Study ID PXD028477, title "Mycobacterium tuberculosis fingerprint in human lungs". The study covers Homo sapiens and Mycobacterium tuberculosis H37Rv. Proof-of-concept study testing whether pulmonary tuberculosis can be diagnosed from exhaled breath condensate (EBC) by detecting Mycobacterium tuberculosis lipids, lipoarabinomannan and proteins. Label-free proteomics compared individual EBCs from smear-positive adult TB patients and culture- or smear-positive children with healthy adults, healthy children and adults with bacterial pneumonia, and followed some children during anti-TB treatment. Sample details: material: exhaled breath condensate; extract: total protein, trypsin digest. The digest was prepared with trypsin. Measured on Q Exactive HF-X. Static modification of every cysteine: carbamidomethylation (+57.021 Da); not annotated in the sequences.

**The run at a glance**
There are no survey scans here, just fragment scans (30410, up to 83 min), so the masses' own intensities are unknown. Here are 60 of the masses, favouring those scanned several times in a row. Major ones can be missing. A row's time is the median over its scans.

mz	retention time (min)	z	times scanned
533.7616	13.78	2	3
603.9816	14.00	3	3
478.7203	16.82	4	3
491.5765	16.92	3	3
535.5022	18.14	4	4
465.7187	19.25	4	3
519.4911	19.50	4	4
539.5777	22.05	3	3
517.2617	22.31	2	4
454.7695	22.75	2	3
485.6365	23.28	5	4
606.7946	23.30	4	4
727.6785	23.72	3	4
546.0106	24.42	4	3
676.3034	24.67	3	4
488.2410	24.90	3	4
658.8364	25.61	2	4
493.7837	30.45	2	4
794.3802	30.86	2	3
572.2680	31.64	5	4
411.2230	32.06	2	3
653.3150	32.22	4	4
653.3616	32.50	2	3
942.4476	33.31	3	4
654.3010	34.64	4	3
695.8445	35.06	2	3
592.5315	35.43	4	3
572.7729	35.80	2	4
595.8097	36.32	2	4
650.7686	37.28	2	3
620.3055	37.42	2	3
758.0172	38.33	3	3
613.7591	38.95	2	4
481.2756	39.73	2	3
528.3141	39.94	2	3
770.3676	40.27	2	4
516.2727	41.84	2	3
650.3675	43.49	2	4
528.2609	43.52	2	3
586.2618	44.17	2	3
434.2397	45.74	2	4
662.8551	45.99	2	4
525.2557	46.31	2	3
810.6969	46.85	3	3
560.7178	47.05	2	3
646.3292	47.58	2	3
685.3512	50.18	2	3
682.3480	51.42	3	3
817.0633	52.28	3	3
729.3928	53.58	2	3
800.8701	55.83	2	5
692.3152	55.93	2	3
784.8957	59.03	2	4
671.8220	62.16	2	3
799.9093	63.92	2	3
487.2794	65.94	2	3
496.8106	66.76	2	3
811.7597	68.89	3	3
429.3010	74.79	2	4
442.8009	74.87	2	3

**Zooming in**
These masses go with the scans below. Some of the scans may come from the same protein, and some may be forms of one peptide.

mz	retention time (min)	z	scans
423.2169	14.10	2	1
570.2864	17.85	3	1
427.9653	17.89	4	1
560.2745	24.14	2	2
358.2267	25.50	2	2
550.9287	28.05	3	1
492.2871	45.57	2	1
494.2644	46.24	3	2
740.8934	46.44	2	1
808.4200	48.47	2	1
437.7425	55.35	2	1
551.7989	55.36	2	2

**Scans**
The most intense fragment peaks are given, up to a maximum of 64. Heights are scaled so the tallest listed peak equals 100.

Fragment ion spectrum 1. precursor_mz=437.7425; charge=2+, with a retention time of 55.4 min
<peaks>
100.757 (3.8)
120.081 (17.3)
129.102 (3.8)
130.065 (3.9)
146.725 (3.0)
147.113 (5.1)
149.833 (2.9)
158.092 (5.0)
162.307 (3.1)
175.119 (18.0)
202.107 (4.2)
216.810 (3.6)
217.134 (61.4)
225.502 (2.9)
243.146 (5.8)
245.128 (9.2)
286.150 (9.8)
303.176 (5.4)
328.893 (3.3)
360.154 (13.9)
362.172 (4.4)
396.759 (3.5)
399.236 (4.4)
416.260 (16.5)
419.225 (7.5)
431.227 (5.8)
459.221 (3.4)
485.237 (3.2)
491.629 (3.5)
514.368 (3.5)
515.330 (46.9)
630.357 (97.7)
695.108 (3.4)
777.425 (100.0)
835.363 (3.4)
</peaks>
Candidate: PFDVIQR
Match probability: 99%
From: Probable membrane protein (Rv2799, I6XFB7)
Peak assignments:
<peaks>
100.757 (3.8) <none>
120.081 (17.3) <Imm-F>
129.102 (3.8) <none>
130.065 (3.9) <none>
146.725 (3.0) <none>
147.113 (5.1) <none>
149.833 (2.9) <none>
158.092 (5.0) <y_1-NH3+>
162.307 (3.1) <none>
175.119 (18.0) <y_1+>
202.107 (4.2) <none>
216.810 (3.6) <none>
217.134 (61.4) <a_2+>
225.502 (2.9) <none>
243.146 (5.8) <none>
245.128 (9.2) <b_2+>
286.150 (9.8) <y_2-NH3+>
303.176 (5.4) <y_2+>
328.893 (3.3) <none>
360.154 (13.9) <b_3+>
362.172 (4.4) <int FDV>
396.759 (3.5) <none>
399.236 (4.4) <y_3-NH3+>
416.260 (16.5) <y_3+>
419.225 (7.5) <none>
431.227 (5.8) <a_4+>
459.221 (3.4) <b_4+>
485.237 (3.2) <none>
491.629 (3.5) <none>
514.368 (3.5) <none>
515.330 (46.9) <y_4+>
630.357 (97.7) <y_5+>
695.108 (3.4) <none>
777.425 (100.0) <y_6+>
835.363 (3.4) <none>
</peaks>

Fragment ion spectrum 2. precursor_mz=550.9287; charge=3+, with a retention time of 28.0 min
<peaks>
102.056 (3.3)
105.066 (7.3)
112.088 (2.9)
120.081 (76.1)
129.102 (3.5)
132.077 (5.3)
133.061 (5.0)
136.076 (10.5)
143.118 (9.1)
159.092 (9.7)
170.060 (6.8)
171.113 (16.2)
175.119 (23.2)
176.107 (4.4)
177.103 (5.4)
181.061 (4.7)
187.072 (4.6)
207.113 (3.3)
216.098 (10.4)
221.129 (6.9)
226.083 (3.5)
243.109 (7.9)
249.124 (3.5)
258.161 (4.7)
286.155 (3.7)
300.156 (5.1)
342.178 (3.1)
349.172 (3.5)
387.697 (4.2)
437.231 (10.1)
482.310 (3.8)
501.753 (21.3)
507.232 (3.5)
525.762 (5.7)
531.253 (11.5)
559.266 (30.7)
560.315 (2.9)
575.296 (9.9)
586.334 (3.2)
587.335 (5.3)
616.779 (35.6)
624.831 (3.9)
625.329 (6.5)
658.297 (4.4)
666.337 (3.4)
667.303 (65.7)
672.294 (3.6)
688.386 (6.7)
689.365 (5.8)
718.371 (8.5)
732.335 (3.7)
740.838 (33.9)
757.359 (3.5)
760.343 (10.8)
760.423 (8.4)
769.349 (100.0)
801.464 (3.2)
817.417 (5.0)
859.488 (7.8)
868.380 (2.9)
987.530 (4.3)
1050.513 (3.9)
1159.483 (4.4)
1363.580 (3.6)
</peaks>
Candidate: LGFTDDEVSRPGSDR
Match probability: 99%
From: Conserved protein (Rv3463, I6X7D4)
Peak assignments:
<peaks>
102.056 (3.3) <Imm-E>
105.066 (7.3) <none>
112.088 (2.9) <Imm-R-NH3>
120.081 (76.1) <Imm-F>
129.102 (3.5) <none>
132.077 (5.3) <none>
133.061 (5.0) <none>
136.076 (10.5) <none>
143.118 (9.1) <a_2+>
159.092 (9.7) <none>
170.060 (6.8) <none>
171.113 (16.2) <b_2+>
175.119 (23.2) <y_1+>
176.107 (4.4) <none>
177.103 (5.4) <none>
181.061 (4.7) <none>
187.072 (4.6) <none>
207.113 (3.3) <none>
216.098 (10.4) <none>
221.129 (6.9) <int FT-CO>
226.083 (3.5) <none>
243.109 (7.9) <none>
249.124 (3.5) <int FT>
258.161 (4.7) <none>
286.155 (3.7) <none>
300.156 (5.1) <none>
342.178 (3.1) <none>
349.172 (3.5) <none>
387.697 (4.2) <y_7++>
437.231 (10.1) <y_8++>
482.310 (3.8) <none>
501.753 (21.3) <y_9++>
507.232 (3.5) <none>
525.762 (5.7) <none>
531.253 (11.5) <y_5+>
559.266 (30.7) <y_10++>
560.315 (2.9) <none>
575.296 (9.9) <none>
586.334 (3.2) <none>
587.335 (5.3) <none>
616.779 (35.6) <y_11++>
624.831 (3.9) <none>
625.329 (6.5) <none>
658.297 (4.4) <y_12-H2O++>
666.337 (3.4) <none>
667.303 (65.7) <y_12++>
672.294 (3.6) <none>
688.386 (6.7) <none>
689.365 (5.8) <none>
718.371 (8.5) <none>
732.335 (3.7) <none>
740.838 (33.9) <y_13++>
757.359 (3.5) <y_7-NH3+>
760.343 (10.8) <y_14-H2O++>
760.423 (8.4) <none>
769.349 (100.0) <y_14++>
801.464 (3.2) <none>
817.417 (5.0) <none>
859.488 (7.8) <none>
868.380 (2.9) <none>
987.530 (4.3) <none>
1050.513 (3.9) <none>
1159.483 (4.4) <none>
1363.580 (3.6) <none>
</peaks>

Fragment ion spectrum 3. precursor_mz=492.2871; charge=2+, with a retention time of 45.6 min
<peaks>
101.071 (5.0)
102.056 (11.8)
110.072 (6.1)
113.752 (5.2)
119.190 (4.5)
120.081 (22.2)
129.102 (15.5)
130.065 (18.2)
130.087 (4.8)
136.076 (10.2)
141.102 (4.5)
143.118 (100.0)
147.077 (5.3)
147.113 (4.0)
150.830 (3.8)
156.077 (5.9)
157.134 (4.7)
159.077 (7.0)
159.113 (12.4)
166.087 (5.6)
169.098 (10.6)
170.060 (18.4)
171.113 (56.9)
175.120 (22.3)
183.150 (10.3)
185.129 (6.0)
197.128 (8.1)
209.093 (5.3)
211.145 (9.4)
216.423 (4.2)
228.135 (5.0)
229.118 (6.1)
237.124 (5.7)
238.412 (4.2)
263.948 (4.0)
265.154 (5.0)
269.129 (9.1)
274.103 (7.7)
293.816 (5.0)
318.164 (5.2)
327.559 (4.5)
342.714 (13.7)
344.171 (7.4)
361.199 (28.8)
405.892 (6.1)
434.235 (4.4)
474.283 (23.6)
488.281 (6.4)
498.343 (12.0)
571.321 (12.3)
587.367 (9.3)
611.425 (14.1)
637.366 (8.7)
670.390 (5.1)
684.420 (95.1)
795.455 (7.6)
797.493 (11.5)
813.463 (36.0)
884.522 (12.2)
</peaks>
Candidate: AVEPIIWR
Match probability: 99%
From: Probable membrane protein (Rv2799, I6XFB7)
Peak assignments:
<peaks>
101.071 (5.0) <none>
102.056 (11.8) <Imm-E>
110.072 (6.1) <none>
113.752 (5.2) <none>
119.190 (4.5) <none>
120.081 (22.2) <none>
129.102 (15.5) <none>
130.065 (18.2) <none>
130.087 (4.8) <none>
136.076 (10.2) <none>
141.102 (4.5) <none>
143.118 (100.0) <a_2+>
147.077 (5.3) <none>
147.113 (4.0) <none>
150.830 (3.8) <none>
156.077 (5.9) <none>
157.134 (4.7) <none>
159.077 (7.0) <none>
159.113 (12.4) <none>
166.087 (5.6) <none>
169.098 (10.6) <none>
170.060 (18.4) <none>
171.113 (56.9) <b_2+>
175.120 (22.3) <y_1+>
183.150 (10.3) <int PI-CO>
185.129 (6.0) <none>
197.128 (8.1) <none>
209.093 (5.3) <none>
211.145 (9.4) <int PI>
216.423 (4.2) <none>
228.135 (5.0) <none>
229.118 (6.1) <int VE>
237.124 (5.7) <none>
238.412 (4.2) <none>
263.948 (4.0) <none>
265.154 (5.0) <none>
269.129 (9.1) <none>
274.103 (7.7) <none>
293.816 (5.0) <none>
318.164 (5.2) <none>
327.559 (4.5) <none>
342.714 (13.7) <y_5++>
344.171 (7.4) <y_2-NH3+>
361.199 (28.8) <y_2+>
405.892 (6.1) <none>
434.235 (4.4) <none>
474.283 (23.6) <y_3+>
488.281 (6.4) <none>
498.343 (12.0) <none>
571.321 (12.3) <none>
587.367 (9.3) <y_4+>
611.425 (14.1) <none>
637.366 (8.7) <none>
670.390 (5.1) <none>
684.420 (95.1) <y_5+>
795.455 (7.6) <y_6-H2O+>
797.493 (11.5) <none>
813.463 (36.0) <y_6+>
884.522 (12.2) <none>
</peaks>

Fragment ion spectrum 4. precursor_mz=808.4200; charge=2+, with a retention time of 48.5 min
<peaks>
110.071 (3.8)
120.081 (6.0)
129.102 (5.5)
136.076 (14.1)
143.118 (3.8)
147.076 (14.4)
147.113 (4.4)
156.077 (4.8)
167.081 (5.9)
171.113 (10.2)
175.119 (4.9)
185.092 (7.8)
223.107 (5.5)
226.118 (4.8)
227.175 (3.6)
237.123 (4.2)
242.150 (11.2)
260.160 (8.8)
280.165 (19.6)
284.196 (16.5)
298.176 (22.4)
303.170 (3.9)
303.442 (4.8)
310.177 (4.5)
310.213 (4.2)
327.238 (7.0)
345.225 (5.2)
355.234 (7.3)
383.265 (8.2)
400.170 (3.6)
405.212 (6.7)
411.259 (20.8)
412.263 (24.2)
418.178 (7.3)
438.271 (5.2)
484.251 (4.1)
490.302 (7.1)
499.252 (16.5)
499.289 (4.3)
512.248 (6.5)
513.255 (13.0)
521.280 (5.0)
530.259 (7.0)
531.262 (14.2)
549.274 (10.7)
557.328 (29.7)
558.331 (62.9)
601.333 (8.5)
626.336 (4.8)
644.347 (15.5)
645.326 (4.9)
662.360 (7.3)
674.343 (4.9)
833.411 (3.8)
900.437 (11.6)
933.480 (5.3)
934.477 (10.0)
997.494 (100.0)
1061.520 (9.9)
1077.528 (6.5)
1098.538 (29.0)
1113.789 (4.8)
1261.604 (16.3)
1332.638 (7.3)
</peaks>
Candidate: LGLAYTPPEAEEGLR
Match probability: 99%
From: Probable membrane protein (Rv2799, I6XFB7)
Peak assignments:
<peaks>
110.071 (3.8) <none>
120.081 (6.0) <none>
129.102 (5.5) <none>
136.076 (14.1) <Imm-Y>
143.118 (3.8) <a_2+>
147.076 (14.4) <none>
147.113 (4.4) <none>
156.077 (4.8) <none>
167.081 (5.9) <none>
171.113 (10.2) <b_2+>
175.119 (4.9) <y_1+>
185.092 (7.8) <none>
223.107 (5.5) <none>
226.118 (4.8) <none>
227.175 (3.6) <none>
237.123 (4.2) <none>
242.150 (11.2) <int GLA>
260.160 (8.8) <none>
280.165 (19.6) <none>
284.196 (16.5) <b_3+>
298.176 (22.4) <none>
303.170 (3.9) <none>
303.442 (4.8) <none>
310.177 (4.5) <none>
310.213 (4.2) <none>
327.238 (7.0) <a_4+>
345.225 (5.2) <y_3+>
355.234 (7.3) <b_4+>
383.265 (8.2) <none>
400.170 (3.6) <none>
405.212 (6.7) <int GLAY>
411.259 (20.8) <none>
412.263 (24.2) <none>
418.178 (7.3) <none>
438.271 (5.2) <none>
484.251 (4.1) <none>
490.302 (7.1) <none>
499.252 (16.5) <y_9++>
499.289 (4.3) <none>
512.248 (6.5) <none>
513.255 (13.0) <none>
521.280 (5.0) <none>
530.259 (7.0) <none>
531.262 (14.2) <none>
549.274 (10.7) <none>
557.328 (29.7) <none>
558.331 (62.9) <none>
601.333 (8.5) <b_6-H2O+>
626.336 (4.8) <none>
644.347 (15.5) <none>
645.326 (4.9) <none>
662.360 (7.3) <none>
674.343 (4.9) <y_6+>
833.411 (3.8) <none>
900.437 (11.6) <y_8+>
933.480 (5.3) <none>
934.477 (10.0) <none>
997.494 (100.0) <y_9+>
1061.520 (9.9) <none>
1077.528 (6.5) <none>
1098.538 (29.0) <y_10+>
1113.789 (4.8) <none>
1261.604 (16.3) <y_11+>
1332.638 (7.3) <y_12+>
</peaks>

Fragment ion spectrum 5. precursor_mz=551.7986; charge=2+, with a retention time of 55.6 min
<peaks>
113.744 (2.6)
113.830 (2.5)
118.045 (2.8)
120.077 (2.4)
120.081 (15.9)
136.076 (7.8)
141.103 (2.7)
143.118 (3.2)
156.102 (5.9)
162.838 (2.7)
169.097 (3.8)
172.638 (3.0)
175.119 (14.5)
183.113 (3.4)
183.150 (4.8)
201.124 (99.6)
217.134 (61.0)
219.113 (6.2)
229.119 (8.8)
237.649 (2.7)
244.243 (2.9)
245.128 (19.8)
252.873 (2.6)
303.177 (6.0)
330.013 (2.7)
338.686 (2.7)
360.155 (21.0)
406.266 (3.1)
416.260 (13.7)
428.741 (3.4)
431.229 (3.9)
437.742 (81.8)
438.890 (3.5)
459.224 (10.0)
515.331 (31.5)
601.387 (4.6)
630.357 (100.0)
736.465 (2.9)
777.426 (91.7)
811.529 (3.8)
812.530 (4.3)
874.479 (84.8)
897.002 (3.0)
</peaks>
Compared with scan 1, this peptide measures about 228.11 Da heavier. Shared peaks include scan 1's y_1+, y_2+, y_3+, y_4+, y_5+ and y_6+.
Candidate: DIPFDVIQR
Match probability: 99%
From: Probable membrane protein (Rv2799, I6XFB7)
Peak assignments:
<peaks>
113.744 (2.6) <none>
113.830 (2.5) <none>
118.045 (2.8) <none>
120.077 (2.4) <none>
120.081 (15.9) <Imm-F>
136.076 (7.8) <none>
141.103 (2.7) <none>
143.118 (3.2) <none>
156.102 (5.9) <none>
162.838 (2.7) <none>
169.097 (3.8) <none>
172.638 (3.0) <none>
175.119 (14.5) <y_1+>
183.113 (3.4) <none>
183.150 (4.8) <none>
201.124 (99.6) <a_2+>
217.134 (61.0) <int PF-CO>
219.113 (6.2) <none>
229.119 (8.8) <b_2+>
237.649 (2.7) <none>
244.243 (2.9) <none>
245.128 (19.8) <int PF>
252.873 (2.6) <none>
303.177 (6.0) <y_2+>
330.013 (2.7) <none>
338.686 (2.7) <none>
360.155 (21.0) <int PFD>
406.266 (3.1) <none>
416.260 (13.7) <y_3+>
428.741 (3.4) <y_7-H2O++>
431.229 (3.9) <none>
437.742 (81.8) <y_7++>
438.890 (3.5) <none>
459.224 (10.0) <int PFDV>
515.331 (31.5) <y_4+>
601.387 (4.6) <none>
630.357 (100.0) <y_5+>
736.465 (2.9) <none>
777.426 (91.7) <y_6+>
811.529 (3.8) <none>
812.530 (4.3) <none>
874.479 (84.8) <y_7+>
897.002 (3.0) <none>
</peaks>

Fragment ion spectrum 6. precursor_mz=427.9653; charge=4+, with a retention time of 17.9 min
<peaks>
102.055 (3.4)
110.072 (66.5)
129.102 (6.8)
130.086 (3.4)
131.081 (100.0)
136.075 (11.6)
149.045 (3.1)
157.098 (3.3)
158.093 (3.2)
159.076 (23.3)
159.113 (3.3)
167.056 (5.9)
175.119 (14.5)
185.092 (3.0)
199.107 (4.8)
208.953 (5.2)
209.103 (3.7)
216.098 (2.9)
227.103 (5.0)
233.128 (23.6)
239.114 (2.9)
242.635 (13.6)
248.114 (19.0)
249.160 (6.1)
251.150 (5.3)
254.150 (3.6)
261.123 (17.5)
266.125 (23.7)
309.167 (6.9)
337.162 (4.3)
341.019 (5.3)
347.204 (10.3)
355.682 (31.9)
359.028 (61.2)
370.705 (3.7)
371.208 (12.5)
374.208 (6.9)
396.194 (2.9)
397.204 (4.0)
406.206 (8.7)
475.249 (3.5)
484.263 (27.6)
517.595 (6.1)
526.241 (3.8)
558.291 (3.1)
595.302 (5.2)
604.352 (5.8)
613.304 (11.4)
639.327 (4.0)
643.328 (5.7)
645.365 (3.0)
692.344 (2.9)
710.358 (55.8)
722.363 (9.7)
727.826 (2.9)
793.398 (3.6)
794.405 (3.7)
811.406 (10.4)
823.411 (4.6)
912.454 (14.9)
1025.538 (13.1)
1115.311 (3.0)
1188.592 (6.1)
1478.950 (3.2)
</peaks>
Candidate: SAGAHPYLTTPEHTAR
Match probability: 99%
From: Conserved protein (Rv3463, I6X7D4)
Peak assignments:
<peaks>
102.055 (3.4) <Imm-E>
110.072 (66.5) <Imm-H>
129.102 (6.8) <none>
130.086 (3.4) <none>
131.081 (100.0) <a_2+>
136.075 (11.6) <Imm-Y>
149.045 (3.1) <none>
157.098 (3.3) <none>
158.093 (3.2) <y_1-NH3+>
159.076 (23.3) <b_2+>
159.113 (3.3) <none>
167.056 (5.9) <none>
175.119 (14.5) <y_1+>
185.092 (3.0) <none>
199.107 (4.8) <int TP>
208.953 (5.2) <none>
209.103 (3.7) <int AH>
216.098 (2.9) <b_3+>
227.103 (5.0) <int PE>
233.128 (23.6) <int PY-CO>
239.114 (2.9) <int HT>
242.635 (13.6) <y_4++>
248.114 (19.0) <none>
249.160 (6.1) <none>
251.150 (5.3) <none>
254.150 (3.6) <none>
261.123 (17.5) <int PY>
266.125 (23.7) <int GAH>
309.167 (6.9) <none>
337.162 (4.3) <int AGAH>
341.019 (5.3) <none>
347.204 (10.3) <y_3+>
355.682 (31.9) <y_6++>
359.028 (61.2) <none>
370.705 (3.7) <none>
371.208 (12.5) <none>
374.208 (6.9) <int PYL>
396.194 (2.9) <none>
397.204 (4.0) <y_7-H2O++>
406.206 (8.7) <y_7++>
475.249 (3.5) <none>
484.263 (27.6) <y_4+>
517.595 (6.1) <y_14+++>
526.241 (3.8) <none>
558.291 (3.1) <none>
595.302 (5.2) <none>
604.352 (5.8) <none>
613.304 (11.4) <y_5+>
639.327 (4.0) <none>
643.328 (5.7) <y_11++>
645.365 (3.0) <none>
692.344 (2.9) <y_6-H2O+>
710.358 (55.8) <y_6+>
722.363 (9.7) <none>
727.826 (2.9) <none>
793.398 (3.6) <y_7-H2O+>
794.405 (3.7) <none>
811.406 (10.4) <y_7+>
823.411 (4.6) <none>
912.454 (14.9) <y_8+>
1025.538 (13.1) <y_9+>
1115.311 (3.0) <none>
1188.592 (6.1) <y_10+>
1478.950 (3.2) <none>
</peaks>

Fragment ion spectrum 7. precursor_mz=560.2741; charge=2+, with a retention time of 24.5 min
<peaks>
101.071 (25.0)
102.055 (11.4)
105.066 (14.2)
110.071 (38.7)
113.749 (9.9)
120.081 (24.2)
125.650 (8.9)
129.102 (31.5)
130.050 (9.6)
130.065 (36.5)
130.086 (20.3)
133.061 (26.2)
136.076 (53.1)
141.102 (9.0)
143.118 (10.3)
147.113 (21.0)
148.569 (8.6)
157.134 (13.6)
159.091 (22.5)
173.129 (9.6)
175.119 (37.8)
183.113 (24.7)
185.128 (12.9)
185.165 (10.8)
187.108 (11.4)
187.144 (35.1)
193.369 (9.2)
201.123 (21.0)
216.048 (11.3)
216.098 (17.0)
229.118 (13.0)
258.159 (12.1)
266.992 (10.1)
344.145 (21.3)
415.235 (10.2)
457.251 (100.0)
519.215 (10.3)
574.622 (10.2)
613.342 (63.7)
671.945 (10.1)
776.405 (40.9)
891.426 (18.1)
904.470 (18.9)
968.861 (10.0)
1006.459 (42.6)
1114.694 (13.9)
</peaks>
Candidate: LDDYGVPANR
Match probability: 99%
From: Conserved protein (Rv3463, I6X7D4)
Peak assignments:
<peaks>
101.071 (25.0) <none>
102.055 (11.4) <none>
105.066 (14.2) <none>
110.071 (38.7) <none>
113.749 (9.9) <none>
120.081 (24.2) <none>
125.650 (8.9) <none>
129.102 (31.5) <none>
130.050 (9.6) <none>
130.065 (36.5) <none>
130.086 (20.3) <none>
133.061 (26.2) <none>
136.076 (53.1) <Imm-Y>
141.102 (9.0) <none>
143.118 (10.3) <none>
147.113 (21.0) <none>
148.569 (8.6) <none>
157.134 (13.6) <none>
159.091 (22.5) <none>
173.129 (9.6) <none>
175.119 (37.8) <y_1+>
183.113 (24.7) <none>
185.128 (12.9) <none>
185.165 (10.8) <none>
187.108 (11.4) <none>
187.144 (35.1) <none>
193.369 (9.2) <none>
201.123 (21.0) <a_2+>
216.048 (11.3) <none>
216.098 (17.0) <none>
229.118 (13.0) <b_2+>
258.159 (12.1) <none>
266.992 (10.1) <none>
344.145 (21.3) <b_3+>
415.235 (10.2) <none>
457.251 (100.0) <y_4+>
519.215 (10.3) <none>
574.622 (10.2) <none>
613.342 (63.7) <y_6+>
671.945 (10.1) <none>
776.405 (40.9) <y_7+>
891.426 (18.1) <y_8+>
904.470 (18.9) <none>
968.861 (10.0) <none>
1006.459 (42.6) <y_9+>
1114.694 (13.9) <none>
</peaks>

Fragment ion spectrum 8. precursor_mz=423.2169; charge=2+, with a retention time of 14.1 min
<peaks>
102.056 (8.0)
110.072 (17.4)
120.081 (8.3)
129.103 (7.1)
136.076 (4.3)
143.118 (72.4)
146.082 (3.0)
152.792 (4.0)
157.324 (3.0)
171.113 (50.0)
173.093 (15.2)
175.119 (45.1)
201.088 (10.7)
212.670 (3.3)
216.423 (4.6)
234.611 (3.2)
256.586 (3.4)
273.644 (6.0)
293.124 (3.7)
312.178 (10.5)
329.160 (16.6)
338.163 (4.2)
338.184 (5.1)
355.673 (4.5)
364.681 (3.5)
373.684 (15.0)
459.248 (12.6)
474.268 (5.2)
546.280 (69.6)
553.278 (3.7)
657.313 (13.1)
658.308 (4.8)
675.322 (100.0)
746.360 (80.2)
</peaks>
Candidate: VAESFHR
Match probability: 99%
From: Conserved protein (Rv3463, I6X7D4)
Peak assignments:
<peaks>
102.056 (8.0) <Imm-E>
110.072 (17.4) <Imm-H>
120.081 (8.3) <Imm-F>
129.103 (7.1) <none>
136.076 (4.3) <none>
143.118 (72.4) <a_2+>
146.082 (3.0) <none>
152.792 (4.0) <none>
157.324 (3.0) <none>
171.113 (50.0) <b_2+>
173.093 (15.2) <int AE-CO>
175.119 (45.1) <y_1+>
201.088 (10.7) <int AE>
212.670 (3.3) <none>
216.423 (4.6) <none>
234.611 (3.2) <none>
256.586 (3.4) <none>
273.644 (6.0) <y_4++>
293.124 (3.7) <none>
312.178 (10.5) <y_2+>
329.160 (16.6) <y_5-H2O++>
338.163 (4.2) <y_5++>
338.184 (5.1) <none>
355.673 (4.5) <none>
364.681 (3.5) <y_6-H2O++>
373.684 (15.0) <y_6++>
459.248 (12.6) <y_3+>
474.268 (5.2) <none>
546.280 (69.6) <y_4+>
553.278 (3.7) <none>
657.313 (13.1) <y_5-H2O+>
658.308 (4.8) <none>
675.322 (100.0) <y_5+>
746.360 (80.2) <y_6+>
</peaks>

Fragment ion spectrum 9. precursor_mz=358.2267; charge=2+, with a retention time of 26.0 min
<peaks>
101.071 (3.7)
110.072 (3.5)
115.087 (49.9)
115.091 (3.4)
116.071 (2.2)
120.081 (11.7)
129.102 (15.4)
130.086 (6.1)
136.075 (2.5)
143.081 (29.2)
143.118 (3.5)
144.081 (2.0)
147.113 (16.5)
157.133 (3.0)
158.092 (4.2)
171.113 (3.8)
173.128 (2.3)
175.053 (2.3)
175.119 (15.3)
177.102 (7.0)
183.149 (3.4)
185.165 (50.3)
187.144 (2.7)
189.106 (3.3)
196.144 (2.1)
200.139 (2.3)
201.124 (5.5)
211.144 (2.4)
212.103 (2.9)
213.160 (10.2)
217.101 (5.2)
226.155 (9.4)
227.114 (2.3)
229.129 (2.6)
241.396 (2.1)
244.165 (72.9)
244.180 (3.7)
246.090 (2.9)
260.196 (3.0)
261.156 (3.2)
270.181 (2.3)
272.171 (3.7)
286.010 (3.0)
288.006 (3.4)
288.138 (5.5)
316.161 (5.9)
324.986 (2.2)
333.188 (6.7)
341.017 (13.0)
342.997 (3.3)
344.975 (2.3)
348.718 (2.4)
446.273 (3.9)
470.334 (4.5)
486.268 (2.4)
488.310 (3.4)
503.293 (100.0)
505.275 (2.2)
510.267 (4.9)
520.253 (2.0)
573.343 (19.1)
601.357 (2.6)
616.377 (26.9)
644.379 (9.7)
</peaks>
Candidate: VLGLSAR
Match probability: 80%
From: Conserved protein (Rv3463, I6X7D4), if the peptide is right
Peak assignments:
<peaks>
101.071 (3.7) <none>
110.072 (3.5) <none>
115.087 (49.9) <none>
115.091 (3.4) <none>
116.071 (2.2) <none>
120.081 (11.7) <none>
129.102 (15.4) <none>
130.086 (6.1) <none>
136.075 (2.5) <none>
143.081 (29.2) <none>
143.118 (3.5) <none>
144.081 (2.0) <none>
147.113 (16.5) <none>
157.133 (3.0) <none>
158.092 (4.2) <y_1-NH3+>
171.113 (3.8) <none>
173.128 (2.3) <none>
175.053 (2.3) <none>
175.119 (15.3) <y_1+>
177.102 (7.0) <none>
183.149 (3.4) <none>
185.165 (50.3) <a_2+>
187.144 (2.7) <none>
189.106 (3.3) <none>
196.144 (2.1) <none>
200.139 (2.3) <none>
201.124 (5.5) <none>
211.144 (2.4) <none>
212.103 (2.9) <none>
213.160 (10.2) <b_2+>
217.101 (5.2) <none>
226.155 (9.4) <none>
227.114 (2.3) <none>
229.129 (2.6) <y_2-NH3+>
241.396 (2.1) <none>
244.165 (72.9) <none>
244.180 (3.7) <none>
246.090 (2.9) <none>
260.196 (3.0) <none>
261.156 (3.2) <none>
270.181 (2.3) <b_3+>
272.171 (3.7) <none>
286.010 (3.0) <none>
288.006 (3.4) <none>
288.138 (5.5) <none>
316.161 (5.9) <y_3-NH3+>
324.986 (2.2) <none>
333.188 (6.7) <y_3+>
341.017 (13.0) <none>
342.997 (3.3) <none>
344.975 (2.3) <none>
348.718 (2.4) <none>
446.273 (3.9) <y_4+>
470.334 (4.5) <none>
486.268 (2.4) <y_5-NH3+>
488.310 (3.4) <none>
503.293 (100.0) <y_5+>
505.275 (2.2) <none>
510.267 (4.9) <none>
520.253 (2.0) <none>
573.343 (19.1) <none>
601.357 (2.6) <none>
616.377 (26.9) <y_6+>
644.379 (9.7) <none>
</peaks>

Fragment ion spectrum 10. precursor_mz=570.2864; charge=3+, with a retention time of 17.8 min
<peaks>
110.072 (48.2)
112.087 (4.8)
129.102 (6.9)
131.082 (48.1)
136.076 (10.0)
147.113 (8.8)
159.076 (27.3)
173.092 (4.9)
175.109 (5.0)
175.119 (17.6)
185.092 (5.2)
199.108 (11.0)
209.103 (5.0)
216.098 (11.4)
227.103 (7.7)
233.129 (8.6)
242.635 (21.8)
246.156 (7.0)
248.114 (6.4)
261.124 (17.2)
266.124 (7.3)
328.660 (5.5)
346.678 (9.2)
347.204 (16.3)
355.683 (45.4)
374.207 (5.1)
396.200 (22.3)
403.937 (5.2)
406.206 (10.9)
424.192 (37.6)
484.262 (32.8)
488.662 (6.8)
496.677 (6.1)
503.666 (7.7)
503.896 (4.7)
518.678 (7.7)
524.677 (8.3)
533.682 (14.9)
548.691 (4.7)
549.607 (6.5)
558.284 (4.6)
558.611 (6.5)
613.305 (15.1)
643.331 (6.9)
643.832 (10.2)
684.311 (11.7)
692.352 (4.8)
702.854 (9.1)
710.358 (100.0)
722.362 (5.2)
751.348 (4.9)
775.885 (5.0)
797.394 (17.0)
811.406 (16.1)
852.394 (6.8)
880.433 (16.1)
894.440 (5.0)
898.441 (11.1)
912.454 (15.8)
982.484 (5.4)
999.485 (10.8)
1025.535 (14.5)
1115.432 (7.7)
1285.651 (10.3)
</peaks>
Same neutral mass as scan 6, in a different charge state and at about the same time. Recurring here: scan 6's y_5+, y_6+, y_6++, y_7+, y_7++, y_8+, y_9+ and y_11++.
Candidate: SAGAHPYLTTPEHTAR
Match probability: 99%
From: Conserved protein (Rv3463, I6X7D4)
Peak assignments:
<peaks>
110.072 (48.2) <Imm-H>
112.087 (4.8) <Imm-R-NH3>
129.102 (6.9) <none>
131.082 (48.1) <a_2+>
136.076 (10.0) <Imm-Y>
147.113 (8.8) <none>
159.076 (27.3) <b_2+>
173.092 (4.9) <int TA>
175.109 (5.0) <none>
175.119 (17.6) <y_1+>
185.092 (5.2) <none>
199.108 (11.0) <int TP>
209.103 (5.0) <int AH>
216.098 (11.4) <b_3+>
227.103 (7.7) <int PE>
233.129 (8.6) <none>
242.635 (21.8) <y_4++>
246.156 (7.0) <y_2+>
248.114 (6.4) <none>
261.124 (17.2) <b_6++>
266.124 (7.3) <int GAH>
328.660 (5.5) <none>
346.678 (9.2) <y_6-H2O++>
347.204 (16.3) <y_3+>
355.683 (45.4) <y_6++>
374.207 (5.1) <int PYL>
396.200 (22.3) <a_5+>
403.937 (5.2) <none>
406.206 (10.9) <y_7++>
424.192 (37.6) <b_5+>
484.262 (32.8) <y_4+>
488.662 (6.8) <none>
496.677 (6.1) <none>
503.666 (7.7) <none>
503.896 (4.7) <none>
518.678 (7.7) <none>
524.677 (8.3) <none>
533.682 (14.9) <none>
548.691 (4.7) <none>
549.607 (6.5) <none>
558.284 (4.6) <none>
558.611 (6.5) <none>
613.305 (15.1) <y_5+>
643.331 (6.9) <y_11++>
643.832 (10.2) <y_11++ iso1>
684.311 (11.7) <b_7+>
692.352 (4.8) <y_6-H2O+>
702.854 (9.1) <y_12-H2O++>
710.358 (100.0) <y_6+>
722.362 (5.2) <none>
751.348 (4.9) <none>
775.885 (5.0) <y_14++>
797.394 (17.0) <b_8+>
811.406 (16.1) <y_7+>
852.394 (6.8) <none>
880.433 (16.1) <b_9-H2O+>
894.440 (5.0) <y_8-H2O+>
898.441 (11.1) <b_9+>
912.454 (15.8) <y_8+>
982.484 (5.4) <none>
999.485 (10.8) <b_10+>
1025.535 (14.5) <y_9+>
1115.432 (7.7) <none>
1285.651 (10.3) <y_11+>
</peaks>

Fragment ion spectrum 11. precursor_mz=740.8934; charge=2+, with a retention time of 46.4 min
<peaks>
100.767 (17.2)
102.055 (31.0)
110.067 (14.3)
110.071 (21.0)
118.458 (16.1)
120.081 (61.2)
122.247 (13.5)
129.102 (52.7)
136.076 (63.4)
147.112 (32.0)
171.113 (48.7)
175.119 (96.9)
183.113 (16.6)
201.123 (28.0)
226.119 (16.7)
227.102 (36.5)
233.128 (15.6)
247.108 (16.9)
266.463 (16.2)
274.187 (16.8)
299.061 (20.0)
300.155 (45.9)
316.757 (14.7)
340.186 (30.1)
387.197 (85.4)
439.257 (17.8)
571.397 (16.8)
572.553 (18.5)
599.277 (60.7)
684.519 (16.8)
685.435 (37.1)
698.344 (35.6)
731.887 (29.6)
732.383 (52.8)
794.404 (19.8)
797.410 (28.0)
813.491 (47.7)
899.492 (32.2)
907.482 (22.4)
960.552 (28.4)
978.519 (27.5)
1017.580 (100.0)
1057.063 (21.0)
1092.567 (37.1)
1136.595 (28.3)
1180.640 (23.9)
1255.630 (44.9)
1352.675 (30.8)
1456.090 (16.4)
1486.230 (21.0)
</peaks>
Candidate: KPYNALVEYLDR
Match probability: 99%
From: Conserved protein (Rv3463, I6X7D4)
Peak assignments:
<peaks>
100.767 (17.2) <none>
102.055 (31.0) <Imm-E>
110.067 (14.3) <none>
110.071 (21.0) <none>
118.458 (16.1) <none>
120.081 (61.2) <none>
122.247 (13.5) <none>
129.102 (52.7) <none>
136.076 (63.4) <Imm-Y>
147.112 (32.0) <none>
171.113 (48.7) <none>
175.119 (96.9) <y_1+>
183.113 (16.6) <none>
201.123 (28.0) <none>
226.119 (16.7) <none>
227.102 (36.5) <none>
233.128 (15.6) <none>
247.108 (16.9) <none>
266.463 (16.2) <none>
274.187 (16.8) <none>
299.061 (20.0) <none>
300.155 (45.9) <none>
316.757 (14.7) <none>
340.186 (30.1) <none>
387.197 (85.4) <none>
439.257 (17.8) <none>
571.397 (16.8) <none>
572.553 (18.5) <none>
599.277 (60.7) <none>
684.519 (16.8) <none>
685.435 (37.1) <none>
698.344 (35.6) <none>
731.887 (29.6) <p-H2O++>
732.383 (52.8) <p-NH3++>
794.404 (19.8) <y_6+>
797.410 (28.0) <none>
813.491 (47.7) <none>
899.492 (32.2) <none>
907.482 (22.4) <y_7+>
960.552 (28.4) <none>
978.519 (27.5) <y_8+>
1017.580 (100.0) <none>
1057.063 (21.0) <none>
1092.567 (37.1) <y_9+>
1136.595 (28.3) <none>
1180.640 (23.9) <none>
1255.630 (44.9) <y_10+>
1352.675 (30.8) <y_11+>
1456.090 (16.4) <none>
1486.230 (21.0) <none>
</peaks>

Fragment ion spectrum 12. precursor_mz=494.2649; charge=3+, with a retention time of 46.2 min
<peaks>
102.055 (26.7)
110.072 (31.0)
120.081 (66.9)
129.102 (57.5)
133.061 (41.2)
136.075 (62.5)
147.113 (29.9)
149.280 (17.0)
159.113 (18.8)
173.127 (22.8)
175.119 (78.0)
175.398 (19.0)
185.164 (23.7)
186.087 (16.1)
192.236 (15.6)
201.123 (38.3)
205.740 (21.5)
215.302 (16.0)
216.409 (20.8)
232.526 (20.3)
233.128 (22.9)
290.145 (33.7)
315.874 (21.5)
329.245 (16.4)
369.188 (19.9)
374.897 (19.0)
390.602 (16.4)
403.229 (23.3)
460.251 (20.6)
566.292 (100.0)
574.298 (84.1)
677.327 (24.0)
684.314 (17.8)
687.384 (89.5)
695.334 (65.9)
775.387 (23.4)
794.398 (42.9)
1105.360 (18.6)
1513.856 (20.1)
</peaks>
Candidate: KPYNALVEYLDR
Match probability: 99%
From: Conserved protein (Rv3463, I6X7D4)
Peak assignments:
<peaks>
102.055 (26.7) <Imm-E>
110.072 (31.0) <none>
120.081 (66.9) <none>
129.102 (57.5) <none>
133.061 (41.2) <none>
136.075 (62.5) <Imm-Y>
147.113 (29.9) <none>
149.280 (17.0) <none>
159.113 (18.8) <none>
173.127 (22.8) <none>
175.119 (78.0) <y_1+>
175.398 (19.0) <none>
185.164 (23.7) <none>
186.087 (16.1) <int NA>
192.236 (15.6) <none>
201.123 (38.3) <none>
205.740 (21.5) <none>
215.302 (16.0) <none>
216.409 (20.8) <none>
232.526 (20.3) <none>
233.128 (22.9) <none>
290.145 (33.7) <y_2+>
315.874 (21.5) <none>
329.245 (16.4) <none>
369.188 (19.9) <none>
374.897 (19.0) <none>
390.602 (16.4) <none>
403.229 (23.3) <y_3+>
460.251 (20.6) <none>
566.292 (100.0) <y_4+>
574.298 (84.1) <b_5+>
677.327 (24.0) <y_5-H2O+>
684.314 (17.8) <none>
687.384 (89.5) <b_6+>
695.334 (65.9) <y_5+>
775.387 (23.4) <none>
794.398 (42.9) <y_6+>
1105.360 (18.6) <none>
1513.856 (20.1) <none>
</peaks>

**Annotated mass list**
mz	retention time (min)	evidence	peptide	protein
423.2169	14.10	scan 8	VAESFHR	Conserved protein (I6X7D4)
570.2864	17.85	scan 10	SAGAHPYLTTPEHTAR	Conserved protein (I6X7D4)
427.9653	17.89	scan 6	SAGAHPYLTTPEHTAR	Conserved protein (I6X7D4)
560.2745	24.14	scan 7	LDDYGVPANR	Conserved protein (I6X7D4)
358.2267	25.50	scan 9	VLGLSAR (uncertain)	Conserved protein (I6X7D4), if the peptide is right
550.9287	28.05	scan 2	LGFTDDEVSRPGSDR	Conserved protein (I6X7D4)
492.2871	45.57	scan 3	AVEPIIWR	Probable membrane protein (I6XFB7)
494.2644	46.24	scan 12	KPYNALVEYLDR	Conserved protein (I6X7D4)
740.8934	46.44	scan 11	KPYNALVEYLDR	Conserved protein (I6X7D4)
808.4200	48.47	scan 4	LGLAYTPPEAEEGLR	Probable membrane protein (I6XFB7)
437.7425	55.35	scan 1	PFDVIQR	Probable membrane protein (I6XFB7)
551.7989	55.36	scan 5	DIPFDVIQR	Probable membrane protein (I6XFB7)

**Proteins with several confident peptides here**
- Scans 1, 3, 4 and 5: 4 peptides of Probable membrane protein (Rv2799, I6XFB7). These scans cover residues 84-107 and 118-125 of its 209 residues.
- Scans 2, 6, 7, 8, 10, 11 and 12: 5 peptides of Conserved protein (Rv3463, I6X7D4). These scans cover residues 81-87, 113-134, 152-167 and 217-231 of its 285 residues. Scan 9 may belong here too.